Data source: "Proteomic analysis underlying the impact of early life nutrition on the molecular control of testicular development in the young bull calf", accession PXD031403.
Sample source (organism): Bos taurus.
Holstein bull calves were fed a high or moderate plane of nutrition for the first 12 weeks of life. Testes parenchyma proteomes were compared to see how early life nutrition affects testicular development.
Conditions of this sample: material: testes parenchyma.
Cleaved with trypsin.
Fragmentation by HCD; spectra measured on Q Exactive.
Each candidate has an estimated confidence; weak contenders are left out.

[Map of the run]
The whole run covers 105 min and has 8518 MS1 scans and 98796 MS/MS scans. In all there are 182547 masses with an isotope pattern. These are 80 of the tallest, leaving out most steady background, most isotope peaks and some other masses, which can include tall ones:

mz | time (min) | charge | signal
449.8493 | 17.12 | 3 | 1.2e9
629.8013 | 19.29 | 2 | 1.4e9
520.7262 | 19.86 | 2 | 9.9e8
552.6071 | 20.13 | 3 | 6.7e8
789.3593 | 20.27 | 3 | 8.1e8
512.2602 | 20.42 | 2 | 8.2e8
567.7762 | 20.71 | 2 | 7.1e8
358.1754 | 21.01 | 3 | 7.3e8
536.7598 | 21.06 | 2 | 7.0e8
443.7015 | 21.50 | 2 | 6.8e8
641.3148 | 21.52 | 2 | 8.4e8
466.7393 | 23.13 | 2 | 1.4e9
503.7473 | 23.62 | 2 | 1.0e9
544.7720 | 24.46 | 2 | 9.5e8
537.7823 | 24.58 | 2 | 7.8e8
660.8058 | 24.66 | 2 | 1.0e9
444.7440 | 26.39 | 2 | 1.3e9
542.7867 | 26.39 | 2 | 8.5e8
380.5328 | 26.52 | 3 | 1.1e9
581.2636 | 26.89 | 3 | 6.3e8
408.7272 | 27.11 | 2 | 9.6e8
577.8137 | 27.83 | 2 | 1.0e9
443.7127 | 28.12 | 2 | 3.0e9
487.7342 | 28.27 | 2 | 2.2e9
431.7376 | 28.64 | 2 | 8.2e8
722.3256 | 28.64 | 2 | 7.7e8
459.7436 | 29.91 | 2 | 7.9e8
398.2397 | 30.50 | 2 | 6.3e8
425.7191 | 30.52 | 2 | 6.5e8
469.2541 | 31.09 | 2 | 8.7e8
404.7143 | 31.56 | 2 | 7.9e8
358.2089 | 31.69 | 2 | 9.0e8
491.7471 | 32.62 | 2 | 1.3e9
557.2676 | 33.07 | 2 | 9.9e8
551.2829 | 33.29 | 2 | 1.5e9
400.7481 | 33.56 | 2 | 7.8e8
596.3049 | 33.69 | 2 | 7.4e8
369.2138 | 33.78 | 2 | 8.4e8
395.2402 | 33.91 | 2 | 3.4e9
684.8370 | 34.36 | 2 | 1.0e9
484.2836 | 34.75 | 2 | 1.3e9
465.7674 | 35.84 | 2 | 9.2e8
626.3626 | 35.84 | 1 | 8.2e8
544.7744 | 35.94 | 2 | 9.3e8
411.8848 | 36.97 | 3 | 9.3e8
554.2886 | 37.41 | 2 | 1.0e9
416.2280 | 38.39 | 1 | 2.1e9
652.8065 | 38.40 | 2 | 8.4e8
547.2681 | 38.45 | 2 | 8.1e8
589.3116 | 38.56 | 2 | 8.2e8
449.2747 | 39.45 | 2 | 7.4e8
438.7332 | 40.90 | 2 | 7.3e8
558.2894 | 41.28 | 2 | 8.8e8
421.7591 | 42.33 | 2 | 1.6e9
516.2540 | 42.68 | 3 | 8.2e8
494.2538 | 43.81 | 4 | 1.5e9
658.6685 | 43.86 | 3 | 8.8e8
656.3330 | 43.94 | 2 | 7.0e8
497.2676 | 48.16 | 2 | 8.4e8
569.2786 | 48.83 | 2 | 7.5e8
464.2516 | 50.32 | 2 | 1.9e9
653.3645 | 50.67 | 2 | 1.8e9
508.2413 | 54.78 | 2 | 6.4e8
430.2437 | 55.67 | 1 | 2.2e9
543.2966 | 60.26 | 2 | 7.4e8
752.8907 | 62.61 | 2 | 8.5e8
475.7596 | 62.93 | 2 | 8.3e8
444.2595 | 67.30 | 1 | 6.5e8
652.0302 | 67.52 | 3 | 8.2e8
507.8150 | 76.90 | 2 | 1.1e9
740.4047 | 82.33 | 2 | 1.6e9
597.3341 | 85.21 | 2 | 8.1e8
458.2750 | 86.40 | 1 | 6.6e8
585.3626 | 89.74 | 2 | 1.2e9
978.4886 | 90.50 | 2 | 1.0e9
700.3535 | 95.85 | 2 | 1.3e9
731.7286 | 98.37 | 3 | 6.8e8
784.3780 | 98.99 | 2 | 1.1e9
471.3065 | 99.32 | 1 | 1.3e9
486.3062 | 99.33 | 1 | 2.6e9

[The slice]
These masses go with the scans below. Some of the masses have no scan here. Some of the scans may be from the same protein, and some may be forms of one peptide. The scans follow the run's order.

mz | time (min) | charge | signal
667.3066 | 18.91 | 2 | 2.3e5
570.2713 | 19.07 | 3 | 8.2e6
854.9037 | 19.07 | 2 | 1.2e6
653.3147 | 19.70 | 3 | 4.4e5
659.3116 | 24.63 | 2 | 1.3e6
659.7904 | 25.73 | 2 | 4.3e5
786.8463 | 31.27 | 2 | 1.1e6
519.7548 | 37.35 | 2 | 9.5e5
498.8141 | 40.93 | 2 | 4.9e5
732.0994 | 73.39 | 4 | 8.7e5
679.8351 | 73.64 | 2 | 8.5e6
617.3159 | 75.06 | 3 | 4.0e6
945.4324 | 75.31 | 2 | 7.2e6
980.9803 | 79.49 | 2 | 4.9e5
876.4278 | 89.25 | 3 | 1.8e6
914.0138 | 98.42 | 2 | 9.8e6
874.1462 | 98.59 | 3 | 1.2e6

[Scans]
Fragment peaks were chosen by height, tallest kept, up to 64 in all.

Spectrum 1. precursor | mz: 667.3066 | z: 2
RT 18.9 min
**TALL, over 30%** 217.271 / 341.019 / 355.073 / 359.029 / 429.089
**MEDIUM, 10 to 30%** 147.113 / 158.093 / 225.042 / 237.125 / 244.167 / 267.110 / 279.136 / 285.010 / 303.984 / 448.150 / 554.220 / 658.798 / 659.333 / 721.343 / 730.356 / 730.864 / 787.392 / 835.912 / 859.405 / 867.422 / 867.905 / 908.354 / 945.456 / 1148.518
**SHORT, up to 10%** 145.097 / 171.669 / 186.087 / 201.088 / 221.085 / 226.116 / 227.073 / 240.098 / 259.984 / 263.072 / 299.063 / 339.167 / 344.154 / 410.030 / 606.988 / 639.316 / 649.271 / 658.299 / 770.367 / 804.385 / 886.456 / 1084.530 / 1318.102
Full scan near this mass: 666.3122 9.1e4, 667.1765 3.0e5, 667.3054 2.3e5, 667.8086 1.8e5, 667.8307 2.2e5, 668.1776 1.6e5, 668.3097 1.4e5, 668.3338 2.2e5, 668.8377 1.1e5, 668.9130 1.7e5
Likeliest peptide: NADM(ox)VQSQEAPK (prob. 99%)
Peak labels:
- y1, 147.113
- a2, 158.093
- b2, 186.087
- y2, 244.167
- b4, 448.150
- p-H2O 2+, 658.299
- p-NH3 2+, 658.798
- y6, 659.333
- y7-NH3, 770.367
- y7, 787.392
- y8, 886.456
- y10-CH4SO, 1084.530
- y10, 1148.518

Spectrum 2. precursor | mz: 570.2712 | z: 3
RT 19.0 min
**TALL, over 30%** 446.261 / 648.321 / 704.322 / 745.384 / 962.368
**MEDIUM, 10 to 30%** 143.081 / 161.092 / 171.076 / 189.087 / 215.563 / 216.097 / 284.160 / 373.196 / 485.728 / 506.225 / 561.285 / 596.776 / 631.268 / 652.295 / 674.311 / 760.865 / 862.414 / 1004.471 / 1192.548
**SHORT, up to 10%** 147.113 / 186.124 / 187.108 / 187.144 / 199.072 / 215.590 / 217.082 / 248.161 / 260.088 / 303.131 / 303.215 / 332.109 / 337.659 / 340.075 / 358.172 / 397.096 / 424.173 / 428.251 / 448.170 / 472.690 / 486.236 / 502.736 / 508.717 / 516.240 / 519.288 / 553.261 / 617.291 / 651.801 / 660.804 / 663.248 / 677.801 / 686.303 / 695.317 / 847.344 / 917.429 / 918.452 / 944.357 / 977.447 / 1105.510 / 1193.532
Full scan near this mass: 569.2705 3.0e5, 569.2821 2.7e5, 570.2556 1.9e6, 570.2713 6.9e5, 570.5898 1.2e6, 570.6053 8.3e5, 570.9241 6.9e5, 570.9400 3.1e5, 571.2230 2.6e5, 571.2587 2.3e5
Likeliest peptide: STISQSTSGDPETDRK (prob. 99%)
Peak labels:
- y1, 147.113
- a2, 161.092
- b2-H2O, 171.076
- b2, 189.087
- internal-TD-H2O, 199.072
- internal-SQ, 216.097
- internal-TD, 217.082
- internal-SGD, 260.088
- b3-H2O, 284.160
- internal-SQS, 303.131
- y2, 303.215
- y6 2+, 373.196
- y9 2+, 502.736
- y4, 519.288
- y10 2+, 553.261
- y11 2+, 596.776
- y12-H2O 2+, 651.801
- y12-NH3 2+, 652.295
- y12 2+, 660.804
- y13-H2O 2+, 695.317
- y13 2+, 704.322
- y6, 745.384
- y14 2+, 760.865
- y8, 917.429
- y9, 1004.471
- y10, 1105.510
- y11, 1192.548

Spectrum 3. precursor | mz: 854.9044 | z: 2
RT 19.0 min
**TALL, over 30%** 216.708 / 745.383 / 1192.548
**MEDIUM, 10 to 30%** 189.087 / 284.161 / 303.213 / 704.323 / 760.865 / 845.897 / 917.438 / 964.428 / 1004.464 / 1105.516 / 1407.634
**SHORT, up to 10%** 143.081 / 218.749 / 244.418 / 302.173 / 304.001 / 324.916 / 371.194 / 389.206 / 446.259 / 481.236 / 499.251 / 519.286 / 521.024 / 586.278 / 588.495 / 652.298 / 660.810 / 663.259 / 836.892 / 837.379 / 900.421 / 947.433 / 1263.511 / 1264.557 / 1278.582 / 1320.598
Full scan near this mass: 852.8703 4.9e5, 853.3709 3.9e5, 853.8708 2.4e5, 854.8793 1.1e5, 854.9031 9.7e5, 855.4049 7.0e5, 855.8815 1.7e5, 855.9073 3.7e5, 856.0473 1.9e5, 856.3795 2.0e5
Same neutral mass as scan 2, in a different charge state and at about the same time. Recurring here: scan 2's y6, y8, y9, y10, y11, y12 2+, y13 2+ and y14 2+.
Likeliest peptide: STISQSTSGDPETDRK (prob. 99%)
Peak labels:
- b2, 189.087
- b3-H2O, 284.161
- b3, 302.173
- y2, 303.213
- b4-H2O, 371.194
- b4, 389.206
- b5-H2O, 499.251
- y4, 519.286
- b6-H2O, 586.278
- y12-NH3 2+, 652.298
- y12 2+, 660.810
- y13 2+, 704.323
- y6, 745.383
- y14 2+, 760.865
- p-H2O 2+, 845.897
- y8-NH3, 900.421
- y8, 917.438
- b10, 964.428
- y9, 1004.464
- y10, 1105.516
- y11, 1192.548
- y12, 1320.598
- y13, 1407.634

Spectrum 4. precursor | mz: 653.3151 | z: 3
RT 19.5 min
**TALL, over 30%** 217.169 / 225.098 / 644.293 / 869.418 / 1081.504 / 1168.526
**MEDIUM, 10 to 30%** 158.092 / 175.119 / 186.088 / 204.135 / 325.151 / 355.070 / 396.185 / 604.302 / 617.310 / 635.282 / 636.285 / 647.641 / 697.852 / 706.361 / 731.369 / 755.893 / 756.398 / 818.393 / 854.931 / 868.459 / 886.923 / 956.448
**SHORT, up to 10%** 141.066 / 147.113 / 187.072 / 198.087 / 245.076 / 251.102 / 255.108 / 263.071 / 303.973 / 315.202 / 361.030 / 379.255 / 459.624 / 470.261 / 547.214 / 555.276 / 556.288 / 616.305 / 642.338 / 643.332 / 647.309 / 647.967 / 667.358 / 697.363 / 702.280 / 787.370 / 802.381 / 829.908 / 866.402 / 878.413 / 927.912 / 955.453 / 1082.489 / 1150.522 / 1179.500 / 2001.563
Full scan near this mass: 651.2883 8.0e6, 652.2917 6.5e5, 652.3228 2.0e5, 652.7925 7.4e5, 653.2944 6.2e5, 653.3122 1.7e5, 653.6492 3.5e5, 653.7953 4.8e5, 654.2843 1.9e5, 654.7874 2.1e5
Likeliest peptide: NADM(ox)VQSQEAPKQEAPAK (prob. 90%)
Peak labels:
- y1, 147.113
- a2, 158.092
- b2, 186.088
- y3, 315.202
- y9 2+, 470.261
- b5, 547.214
- y12 2+, 642.338
- y6, 643.332
- p-H2O 3+, 647.309
- p-NH3 3+, 647.641
- y13-H2O 2+, 697.363
- y13-NH3 2+, 697.852
- y13 2+, 706.361
- y14 2+, 755.893
- y14 2+ 13C, 756.398
- y16-CH4SO 2+, 854.931
- y16-NH3 2+, 878.413
- y16 2+, 886.923
Apparently also in the isolation window: HSNTFDQTAER, 2+, precursor 653.29. Ions: y1 175.119, b2 225.098, y5 604.302, b6 702.280, y7 866.402, y10 1168.526

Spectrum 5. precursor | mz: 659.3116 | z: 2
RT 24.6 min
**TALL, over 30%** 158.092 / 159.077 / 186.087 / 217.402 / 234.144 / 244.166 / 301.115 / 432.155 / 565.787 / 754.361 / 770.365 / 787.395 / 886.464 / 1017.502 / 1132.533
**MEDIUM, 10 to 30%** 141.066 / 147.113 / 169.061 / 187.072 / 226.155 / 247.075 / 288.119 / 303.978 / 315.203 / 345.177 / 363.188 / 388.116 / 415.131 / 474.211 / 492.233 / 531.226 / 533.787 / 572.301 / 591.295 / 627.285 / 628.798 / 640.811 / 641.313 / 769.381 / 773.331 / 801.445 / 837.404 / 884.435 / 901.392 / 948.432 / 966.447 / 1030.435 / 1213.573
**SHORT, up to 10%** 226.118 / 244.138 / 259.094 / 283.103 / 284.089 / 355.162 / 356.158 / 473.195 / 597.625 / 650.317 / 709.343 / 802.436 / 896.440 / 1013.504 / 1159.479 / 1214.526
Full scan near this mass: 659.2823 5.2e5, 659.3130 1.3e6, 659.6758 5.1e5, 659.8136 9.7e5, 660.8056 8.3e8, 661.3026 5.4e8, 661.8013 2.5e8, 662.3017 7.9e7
Relative to scan 1, the neutral mass is about 15.99 Da lighter. Recurring here: scan 1's b2, y1, y2, y7 and y8. Shifted by that mass: that scan's b4 to 432.155, y10 to 1132.533.
Likeliest peptide: NADMVQSQEAPK (prob. 99%)
Peak labels:
- y1, 147.113
- a2, 158.092
- b2-NH3, 169.061
- b2, 186.087
- internal-AD, 187.072
- y2-H2O, 226.155
- y2, 244.166
- internal-DM, 247.075
- b3-H2O, 283.103
- b3-NH3, 284.089
- b3, 301.115
- y3, 315.203
- b4-NH3, 415.131
- b4, 432.155
- b5, 531.226
- y5, 572.301
- y7-H2O, 769.381
- y7-NH3, 770.365
- y7, 787.395
- y8, 886.464
- y9, 1017.502
- y10, 1132.533
Apparently also in the isolation window: TGEEM(ox)YVEESK, 2+, precursor 659.28. Ions: b2 159.077, y2 234.144, b3 288.119, y3 363.188, y4 492.233, y5 591.295, y6 754.361, y7 901.392, y8 1030.435, y9 1159.479

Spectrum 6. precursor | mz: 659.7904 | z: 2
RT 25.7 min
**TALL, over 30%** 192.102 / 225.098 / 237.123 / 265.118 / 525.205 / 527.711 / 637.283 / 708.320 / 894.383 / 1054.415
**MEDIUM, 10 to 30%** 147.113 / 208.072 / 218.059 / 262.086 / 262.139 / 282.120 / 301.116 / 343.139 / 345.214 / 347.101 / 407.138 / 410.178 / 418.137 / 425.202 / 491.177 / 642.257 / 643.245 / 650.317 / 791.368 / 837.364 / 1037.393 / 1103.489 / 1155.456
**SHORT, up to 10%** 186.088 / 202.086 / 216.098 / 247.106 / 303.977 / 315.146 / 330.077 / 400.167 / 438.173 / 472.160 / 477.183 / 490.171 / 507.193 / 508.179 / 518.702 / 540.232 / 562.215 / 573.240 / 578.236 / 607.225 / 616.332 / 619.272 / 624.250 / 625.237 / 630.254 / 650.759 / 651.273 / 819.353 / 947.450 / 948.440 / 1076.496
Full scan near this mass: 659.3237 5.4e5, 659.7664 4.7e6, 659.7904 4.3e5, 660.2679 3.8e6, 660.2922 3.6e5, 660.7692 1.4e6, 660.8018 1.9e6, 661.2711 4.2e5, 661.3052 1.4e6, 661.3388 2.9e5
Likeliest peptide: SQGGEDEGPLSDK (prob. 90%)
Peak labels:
- y1, 147.113
- b2, 216.098
- y2, 262.139
- y6, 616.332
- p-NH3 2+, 651.273
- y11, 1103.489
- b12-NH3, 1155.456
Apparently also in the isolation window: YTC(cam)GEAPDYDK, 2+, precursor 659.77. Ions: b2 265.118, y3 425.202, y4 540.232, y5 637.283, y6 708.320, y7 837.364, y8 894.383, y9 1054.415

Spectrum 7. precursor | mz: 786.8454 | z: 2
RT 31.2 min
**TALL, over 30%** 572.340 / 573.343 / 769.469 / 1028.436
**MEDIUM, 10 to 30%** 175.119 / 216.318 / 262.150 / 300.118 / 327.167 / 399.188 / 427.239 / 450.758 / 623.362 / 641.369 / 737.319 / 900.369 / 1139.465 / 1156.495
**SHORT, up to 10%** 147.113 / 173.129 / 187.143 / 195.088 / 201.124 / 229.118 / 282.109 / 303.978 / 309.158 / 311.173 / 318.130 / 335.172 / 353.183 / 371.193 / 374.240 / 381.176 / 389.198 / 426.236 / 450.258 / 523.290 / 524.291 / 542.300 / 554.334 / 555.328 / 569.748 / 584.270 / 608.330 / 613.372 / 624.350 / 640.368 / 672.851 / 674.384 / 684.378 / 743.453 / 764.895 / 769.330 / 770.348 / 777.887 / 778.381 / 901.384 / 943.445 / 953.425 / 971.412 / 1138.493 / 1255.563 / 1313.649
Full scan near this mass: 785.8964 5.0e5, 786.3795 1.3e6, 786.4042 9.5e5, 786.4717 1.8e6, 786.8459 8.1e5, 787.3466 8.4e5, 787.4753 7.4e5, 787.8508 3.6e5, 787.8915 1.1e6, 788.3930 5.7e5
Likeliest peptide: ESTVQGAYNSEEMK (prob. 99%)
Peak labels:
- y1, 147.113
- b3-H2O, 300.118
- b3, 318.130
- b4-H2O, 399.188
- y10-H2O 2+, 569.748
- b6-H2O, 584.270
- y6, 737.319
- y7, 900.369
- y8, 971.412
- y9, 1028.436
- y10-H2O, 1138.493
- y10-NH3, 1139.465
- y10, 1156.495
- y11, 1255.563

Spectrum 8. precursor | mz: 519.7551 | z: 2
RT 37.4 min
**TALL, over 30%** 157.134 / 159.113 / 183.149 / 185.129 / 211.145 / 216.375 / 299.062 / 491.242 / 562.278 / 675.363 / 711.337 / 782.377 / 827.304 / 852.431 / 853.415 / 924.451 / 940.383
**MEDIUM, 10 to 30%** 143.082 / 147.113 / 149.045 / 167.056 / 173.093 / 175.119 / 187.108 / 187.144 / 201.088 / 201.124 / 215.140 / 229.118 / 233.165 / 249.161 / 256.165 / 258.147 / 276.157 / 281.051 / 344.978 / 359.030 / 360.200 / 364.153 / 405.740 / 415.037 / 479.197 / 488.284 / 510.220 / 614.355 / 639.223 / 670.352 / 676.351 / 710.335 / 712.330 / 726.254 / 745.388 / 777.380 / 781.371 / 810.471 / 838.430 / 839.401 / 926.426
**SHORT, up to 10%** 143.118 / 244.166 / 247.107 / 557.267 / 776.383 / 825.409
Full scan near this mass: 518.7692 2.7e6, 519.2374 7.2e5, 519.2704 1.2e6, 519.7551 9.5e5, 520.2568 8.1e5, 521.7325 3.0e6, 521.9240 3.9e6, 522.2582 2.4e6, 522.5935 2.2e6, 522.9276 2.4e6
Likeliest peptide: EAYIAMGQR (prob. 90%)
Peak labels:
- a2, 173.093
- y1, 175.119
- b2, 201.088
- y3, 360.200
- b3, 364.153
- y4, 491.242
- y5, 562.278
- y6, 675.363
- y7, 838.430

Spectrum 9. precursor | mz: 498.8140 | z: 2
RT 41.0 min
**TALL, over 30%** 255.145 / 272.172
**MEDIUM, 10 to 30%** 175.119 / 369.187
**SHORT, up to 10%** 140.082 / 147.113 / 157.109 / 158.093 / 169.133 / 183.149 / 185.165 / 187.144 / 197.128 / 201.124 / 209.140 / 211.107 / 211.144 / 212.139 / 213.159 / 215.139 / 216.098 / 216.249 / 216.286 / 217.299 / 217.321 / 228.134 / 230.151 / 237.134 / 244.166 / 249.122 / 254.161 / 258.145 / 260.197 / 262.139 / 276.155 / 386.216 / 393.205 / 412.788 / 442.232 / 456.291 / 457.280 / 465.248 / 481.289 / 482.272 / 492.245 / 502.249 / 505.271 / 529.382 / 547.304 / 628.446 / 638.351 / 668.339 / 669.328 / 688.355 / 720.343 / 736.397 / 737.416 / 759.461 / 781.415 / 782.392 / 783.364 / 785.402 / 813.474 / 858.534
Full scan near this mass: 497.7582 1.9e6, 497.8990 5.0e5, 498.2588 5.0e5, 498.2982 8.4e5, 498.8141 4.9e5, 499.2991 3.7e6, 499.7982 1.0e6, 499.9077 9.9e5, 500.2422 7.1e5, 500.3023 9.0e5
Likeliest peptide: GDPVVILKR (prob. 90%)
Peak labels:
- y1-H2O, 157.109
- y1-NH3, 158.093
- y1, 175.119
- y7 2+, 412.788
- y4, 529.382
- y5, 628.446

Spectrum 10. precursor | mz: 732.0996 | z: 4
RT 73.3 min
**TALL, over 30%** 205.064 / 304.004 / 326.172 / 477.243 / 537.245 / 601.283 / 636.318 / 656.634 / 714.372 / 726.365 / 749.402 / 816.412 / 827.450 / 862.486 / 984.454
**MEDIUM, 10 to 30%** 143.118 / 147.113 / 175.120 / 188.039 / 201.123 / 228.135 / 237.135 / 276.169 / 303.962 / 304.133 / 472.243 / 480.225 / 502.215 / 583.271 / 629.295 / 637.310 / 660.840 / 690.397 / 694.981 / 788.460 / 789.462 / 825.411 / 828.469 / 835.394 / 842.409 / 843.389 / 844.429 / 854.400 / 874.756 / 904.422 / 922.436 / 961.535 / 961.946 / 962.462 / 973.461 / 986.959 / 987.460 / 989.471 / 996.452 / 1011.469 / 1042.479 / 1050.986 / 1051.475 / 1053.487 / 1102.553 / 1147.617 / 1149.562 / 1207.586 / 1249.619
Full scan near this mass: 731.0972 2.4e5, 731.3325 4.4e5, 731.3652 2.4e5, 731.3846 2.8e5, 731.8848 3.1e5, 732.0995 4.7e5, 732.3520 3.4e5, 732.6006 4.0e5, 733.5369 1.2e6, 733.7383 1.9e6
Likeliest peptide: GM(ox)VPLDPVQESSSFDLPHEPTQSHFK (prob. 99%)
Peak labels:
- y1, 147.113
- b2, 205.064
- b3, 304.133
- internal-PLD, 326.172
- internal-LPHE, 477.243
- b6, 629.295
- y11 2+, 660.840
- b8, 825.411
- y14 2+, 835.394
- y22 3+, 842.409
- y7, 844.429
- y23 3+, 874.756
- y16 2+, 922.436
- y17 2+, 986.959
- y17 2+ 13C, 987.460
- y18-NH3 2+, 1042.479
- y18 2+, 1050.986
- y10, 1207.586
Apparently also in the isolation window: SDIGEVILVGGM(ox)TR, 2+, precursor 731.89. Ions: y1 175.120, y2 276.169, y4 480.225, b5 502.215, y5 537.245, b6 601.283, y6 636.318, b7 714.372, y7 749.402, b8 827.450, y8 862.486, y11 1147.617

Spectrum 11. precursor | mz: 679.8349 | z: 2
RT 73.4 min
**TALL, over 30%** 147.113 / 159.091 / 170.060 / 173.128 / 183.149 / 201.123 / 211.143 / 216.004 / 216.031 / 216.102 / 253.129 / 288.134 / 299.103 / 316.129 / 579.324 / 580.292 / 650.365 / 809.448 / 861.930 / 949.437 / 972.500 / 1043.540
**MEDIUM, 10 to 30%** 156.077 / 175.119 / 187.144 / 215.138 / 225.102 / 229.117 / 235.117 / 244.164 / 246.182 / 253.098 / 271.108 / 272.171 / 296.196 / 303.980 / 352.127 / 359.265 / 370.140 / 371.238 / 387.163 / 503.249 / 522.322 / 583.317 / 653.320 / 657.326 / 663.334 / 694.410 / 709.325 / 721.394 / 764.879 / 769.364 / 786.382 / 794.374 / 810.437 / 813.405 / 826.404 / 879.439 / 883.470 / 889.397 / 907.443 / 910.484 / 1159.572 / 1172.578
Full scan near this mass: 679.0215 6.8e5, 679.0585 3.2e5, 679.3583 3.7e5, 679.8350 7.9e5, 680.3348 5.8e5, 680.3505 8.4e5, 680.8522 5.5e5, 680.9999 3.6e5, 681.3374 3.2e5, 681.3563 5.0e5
Likeliest peptide: WEAYDATYLVK (prob. 99%)
Peak labels:
- y1, 147.113
- immonium W, 159.091
- y2, 246.182
- a2, 288.134
- b2, 316.129
- y3, 359.265
- b3, 387.163
- y4, 522.322
- y6, 694.410
- y7, 809.448
- y8, 972.500
- y9, 1043.540
- y10, 1172.578

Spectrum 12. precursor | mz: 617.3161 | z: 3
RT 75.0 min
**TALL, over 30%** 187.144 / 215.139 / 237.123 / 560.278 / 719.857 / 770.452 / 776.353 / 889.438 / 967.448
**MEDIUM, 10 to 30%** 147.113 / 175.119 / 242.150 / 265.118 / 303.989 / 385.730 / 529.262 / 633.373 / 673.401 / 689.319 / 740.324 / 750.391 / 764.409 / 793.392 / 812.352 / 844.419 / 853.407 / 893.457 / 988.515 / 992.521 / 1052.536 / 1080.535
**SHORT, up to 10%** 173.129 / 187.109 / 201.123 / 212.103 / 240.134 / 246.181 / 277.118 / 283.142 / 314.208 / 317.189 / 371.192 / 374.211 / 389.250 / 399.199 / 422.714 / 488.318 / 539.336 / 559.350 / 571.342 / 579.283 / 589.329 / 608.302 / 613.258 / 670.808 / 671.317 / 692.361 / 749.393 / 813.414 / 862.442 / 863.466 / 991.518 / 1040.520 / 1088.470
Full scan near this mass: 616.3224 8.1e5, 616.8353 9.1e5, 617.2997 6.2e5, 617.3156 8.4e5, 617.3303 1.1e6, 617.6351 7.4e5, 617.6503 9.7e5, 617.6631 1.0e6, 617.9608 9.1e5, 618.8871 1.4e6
Likeliest peptide: TLVSAVGSM(ox)VLSEGEAQR (prob. 99%)
Peak labels:
- y1, 175.119
- a2, 187.144
- b2, 215.139
- b3, 314.208
- y3, 374.211
- y5, 560.278
- b6, 571.342
- y6-H2O, 671.317
- y6, 689.319
- y7, 776.353
- b9-H2O, 844.419
- b9, 862.442
- y8, 889.438
- y9, 988.515
Apparently also in the isolation window: DRDPEAQFEMPYVVR, 3+, precursor 617.96. Ions: b5 613.258, y5 633.373, y6 764.409, b7 812.352, y7 893.457, y8 1040.520, b9 1088.470

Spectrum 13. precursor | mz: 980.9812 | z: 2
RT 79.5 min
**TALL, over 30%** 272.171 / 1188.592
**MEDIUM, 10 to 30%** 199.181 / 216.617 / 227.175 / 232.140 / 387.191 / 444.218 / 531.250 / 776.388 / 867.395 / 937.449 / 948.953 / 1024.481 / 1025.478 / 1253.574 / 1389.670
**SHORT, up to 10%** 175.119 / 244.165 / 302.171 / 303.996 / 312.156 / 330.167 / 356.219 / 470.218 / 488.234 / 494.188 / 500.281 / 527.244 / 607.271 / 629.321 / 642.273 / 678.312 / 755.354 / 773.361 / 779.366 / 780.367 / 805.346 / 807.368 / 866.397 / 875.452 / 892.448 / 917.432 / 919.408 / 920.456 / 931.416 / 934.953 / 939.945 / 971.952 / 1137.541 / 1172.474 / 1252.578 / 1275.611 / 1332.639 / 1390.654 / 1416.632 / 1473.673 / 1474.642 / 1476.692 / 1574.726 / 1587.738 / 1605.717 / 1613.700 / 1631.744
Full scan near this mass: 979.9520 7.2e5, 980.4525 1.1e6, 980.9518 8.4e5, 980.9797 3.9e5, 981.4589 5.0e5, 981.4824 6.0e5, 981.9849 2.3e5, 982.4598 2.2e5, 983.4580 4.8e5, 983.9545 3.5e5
Likeliest peptide: LLEESGGSPSEVFEIDPR (prob. 99%)
Peak labels:
- y1, 175.119
- a2, 199.181
- b2, 227.175
- y2, 272.171
- b3, 356.219
- y4, 500.281
- b6, 629.321
- b8-H2O, 755.354
- b8, 773.361
- y6, 776.388
- y7, 875.452
- y10, 1188.592
- y11, 1275.611
- b13, 1332.639
- y13, 1389.670
- y14, 1476.692
- y15-H2O, 1587.738
- y15, 1605.717

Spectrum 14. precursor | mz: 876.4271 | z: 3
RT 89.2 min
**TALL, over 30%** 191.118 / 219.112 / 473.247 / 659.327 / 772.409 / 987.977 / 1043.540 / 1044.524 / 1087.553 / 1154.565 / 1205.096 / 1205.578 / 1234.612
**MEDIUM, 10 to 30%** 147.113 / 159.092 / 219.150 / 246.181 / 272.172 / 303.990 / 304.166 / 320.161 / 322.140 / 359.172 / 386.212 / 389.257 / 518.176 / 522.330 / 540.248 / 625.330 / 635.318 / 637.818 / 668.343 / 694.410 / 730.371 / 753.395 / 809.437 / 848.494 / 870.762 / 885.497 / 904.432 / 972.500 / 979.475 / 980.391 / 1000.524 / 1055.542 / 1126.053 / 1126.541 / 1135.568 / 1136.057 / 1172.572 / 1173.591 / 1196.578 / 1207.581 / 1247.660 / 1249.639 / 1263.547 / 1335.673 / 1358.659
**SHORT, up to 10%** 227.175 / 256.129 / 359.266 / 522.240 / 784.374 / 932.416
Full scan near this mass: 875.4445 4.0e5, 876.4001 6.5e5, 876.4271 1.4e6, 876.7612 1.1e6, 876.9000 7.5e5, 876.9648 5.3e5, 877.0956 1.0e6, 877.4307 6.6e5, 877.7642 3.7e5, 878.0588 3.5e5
Compared with scan 11, this peptide measures about 1268.60 Da heavier. Shared peaks include scan 11's y2, y3, y4, y6, y7, y8, y9 and y10.
Likeliest peptide: AFTGYLGTDQSKWEAYDATYLVK (prob. 99%)
Peak labels:
- y1, 147.113
- immonium W, 159.092
- a2, 191.118
- b2, 219.112
- y2, 246.181
- b3, 320.161
- internal-TGY, 322.140
- b4-H2O, 359.172
- y3, 359.266
- b5-H2O, 522.240
- y4, 522.330
- b5, 540.248
- b12 2+, 635.318
- y6, 694.410
- y7, 809.437
- p-NH3 3+, 870.762
- y8, 972.500
- y17-NH3 2+, 979.475
- y17 2+, 987.977
- y9, 1043.540
- y18 2+, 1044.524
- y19 2+, 1126.053
- y20 2+, 1154.565
- y10, 1172.572
- y21-NH3 2+, 1196.578
- y21 2+, 1205.096
- y11, 1358.659
Apparently also in the isolation window: GDEDTFSDLIWSNPR, 2+, precursor 876.40. Ions: y2 272.172, y4 473.247, b5 518.176, y5 659.327, y6 772.409, y7 885.497, b9 980.391, y8 1000.524, y9 1087.553, y11 1335.673

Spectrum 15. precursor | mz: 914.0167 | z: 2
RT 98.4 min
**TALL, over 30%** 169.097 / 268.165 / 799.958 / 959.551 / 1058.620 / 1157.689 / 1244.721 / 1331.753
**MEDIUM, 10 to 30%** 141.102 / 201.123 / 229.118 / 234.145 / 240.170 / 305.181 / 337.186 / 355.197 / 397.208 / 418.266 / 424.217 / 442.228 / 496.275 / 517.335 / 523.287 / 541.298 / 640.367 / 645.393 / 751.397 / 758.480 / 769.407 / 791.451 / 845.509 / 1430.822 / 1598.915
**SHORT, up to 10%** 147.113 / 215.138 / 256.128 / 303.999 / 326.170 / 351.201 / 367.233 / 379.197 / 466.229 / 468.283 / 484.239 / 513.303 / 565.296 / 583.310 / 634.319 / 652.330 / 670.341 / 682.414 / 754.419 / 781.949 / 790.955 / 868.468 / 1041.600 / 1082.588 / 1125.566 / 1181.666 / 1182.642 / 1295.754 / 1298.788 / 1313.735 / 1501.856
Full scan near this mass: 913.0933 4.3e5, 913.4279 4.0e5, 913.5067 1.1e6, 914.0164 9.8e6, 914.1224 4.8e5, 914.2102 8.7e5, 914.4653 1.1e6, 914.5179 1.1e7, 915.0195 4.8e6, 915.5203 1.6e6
Likeliest peptide: VEPAVSSVVNSIQVLASK (prob. 99%)
Peak labels:
- internal-PA-CO, 141.102
- y1, 147.113
- internal-PA, 169.097
- a2, 201.123
- b2, 229.118
- y2, 234.145
- internal-PAV, 268.165
- y3, 305.181
- b3, 326.170
- internal-PAVS, 355.197
- b4-H2O, 379.197
- b4, 397.208
- y4, 418.266
- internal-PAVSS, 442.228
- a5, 468.283
- b5, 496.275
- y5, 517.335
- internal-PAVSSV, 541.298
- b6-H2O, 565.296
- b6, 583.310
- y6, 645.393
- b7-H2O, 652.330
- b7, 670.341
- b8-H2O, 751.397
- y7, 758.480
- b8, 769.407
- y16-H2O 2+, 790.955
- y16-NH3 2+, 791.451
- y16 2+, 799.958
- y8, 845.509
- y9, 959.551
- y10-NH3, 1041.600
- y10, 1058.620
- y11, 1157.689
- b12, 1182.642
- y12, 1244.721
- y13-H2O, 1313.735
- y13, 1331.753
- y14, 1430.822
- y15, 1501.856
- y16, 1598.915

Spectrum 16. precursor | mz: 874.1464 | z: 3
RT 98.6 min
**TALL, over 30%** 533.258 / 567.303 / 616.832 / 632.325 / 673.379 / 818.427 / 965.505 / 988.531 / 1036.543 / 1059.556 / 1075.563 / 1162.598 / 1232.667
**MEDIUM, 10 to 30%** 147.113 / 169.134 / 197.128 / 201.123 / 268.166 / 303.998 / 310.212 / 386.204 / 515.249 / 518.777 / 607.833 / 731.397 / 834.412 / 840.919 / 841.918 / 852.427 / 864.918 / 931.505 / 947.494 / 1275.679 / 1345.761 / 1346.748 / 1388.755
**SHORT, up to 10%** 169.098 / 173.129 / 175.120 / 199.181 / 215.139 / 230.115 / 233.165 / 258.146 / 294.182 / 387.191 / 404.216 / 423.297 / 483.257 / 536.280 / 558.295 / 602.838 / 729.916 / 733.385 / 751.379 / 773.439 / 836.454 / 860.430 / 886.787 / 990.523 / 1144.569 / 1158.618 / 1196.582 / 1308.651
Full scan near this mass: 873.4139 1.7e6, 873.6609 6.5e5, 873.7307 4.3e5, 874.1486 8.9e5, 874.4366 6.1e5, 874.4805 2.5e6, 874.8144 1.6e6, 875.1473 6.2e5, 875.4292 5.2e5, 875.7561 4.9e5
Likeliest peptide: AVDHINTTIAPVLISSGLSVVEQEK (prob. 99%)
Peak labels:
- y1, 147.113
- internal-AP, 169.098
- internal-PV-CO, 169.134
- internal-IS-CO, 173.129
- internal-PV, 197.128
- internal-IS, 201.123
- internal-TI, 215.139
- a3, 258.146
- internal-APV, 268.166
- internal-PVL, 310.212
- y3-H2O, 386.204
- y3-NH3, 387.191
- y3, 404.216
- internal-PVLI, 423.297
- b9 2+, 483.257
- y4-H2O, 515.249
- b10 2+, 518.777
- y4, 533.258
- b5, 536.280
- b11-H2O 2+, 558.295
- b11 2+, 567.303
- b12-H2O 2+, 607.833
- b12 2+, 616.832
- y5, 632.325
- b13 2+, 673.379
- b14 2+, 729.916
- y6, 731.397
- b7, 751.379
- b15 2+, 773.439
- y7, 818.427
- b8-H2O, 834.412
- b17-H2O 2+, 836.454
- b8, 852.427
- y8, 931.505
- b9-H2O, 947.494
- b9, 965.505
- y9, 988.531
- b10, 1036.543
- y10, 1075.563
- y11, 1162.598
- b12, 1232.667
- y12, 1275.679
- b13, 1345.761
- y13, 1388.755

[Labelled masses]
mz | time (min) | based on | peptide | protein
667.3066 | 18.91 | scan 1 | NADM(ox)VQSQEAPK | RRBP1
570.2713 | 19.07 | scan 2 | STISQSTSGDPETDRK | EIF2A
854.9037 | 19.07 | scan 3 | STISQSTSGDPETDRK | EIF2A
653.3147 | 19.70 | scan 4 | NADM(ox)VQSQEAPKQEAPAK | RRBP1
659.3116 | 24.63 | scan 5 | NADMVQSQEAPK | RRBP1
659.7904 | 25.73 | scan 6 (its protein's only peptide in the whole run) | SQGGEDEGPLSDK | MAF1 (rests on one peptide)
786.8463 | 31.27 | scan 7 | ESTVQGAYNSEEMK | GTF2E1
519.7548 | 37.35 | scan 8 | EAYIAMGQR | GTF2E1
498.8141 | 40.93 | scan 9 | GDPVVILKR | RRBP1
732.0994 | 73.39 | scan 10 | GM(ox)VPLDPVQESSSFDLPHEPTQSHFK | ZKSCAN1
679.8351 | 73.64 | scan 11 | WEAYDATYLVK | ESD
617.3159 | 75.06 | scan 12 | TLVSAVGSM(ox)VLSEGEAQR | RRBP1
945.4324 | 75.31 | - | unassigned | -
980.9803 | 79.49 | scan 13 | LLEESGGSPSEVFEIDPR | CELSR2
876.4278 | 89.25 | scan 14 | AFTGYLGTDQSKWEAYDATYLVK | ESD
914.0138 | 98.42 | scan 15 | VEPAVSSVVNSIQVLASK | RRBP1
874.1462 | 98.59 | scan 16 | AVDHINTTIAPVLISSGLSVVEQEK | ENO2

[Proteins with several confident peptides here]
- Scans 1, 4, 5, 9, 12 and 15: 5 peptides of Ribosome binding protein 1 (RRBP1, F1MDC1). These scans cover residues 149-166, 761-778, 804-821 and 844-852 of its 1551 residues.
- Scans 7 and 8: 2 peptides of General transcription factor IIE subunit 1 (GTF2E1, A6QLI8). These scans cover residues 283-296 and 423-431 of its 438 residues.
- Scans 11 and 14: 2 peptides of S-formylglutathione hydrolase (ESD, Q08E20). These scans cover residues 187-209 of its 282 residues.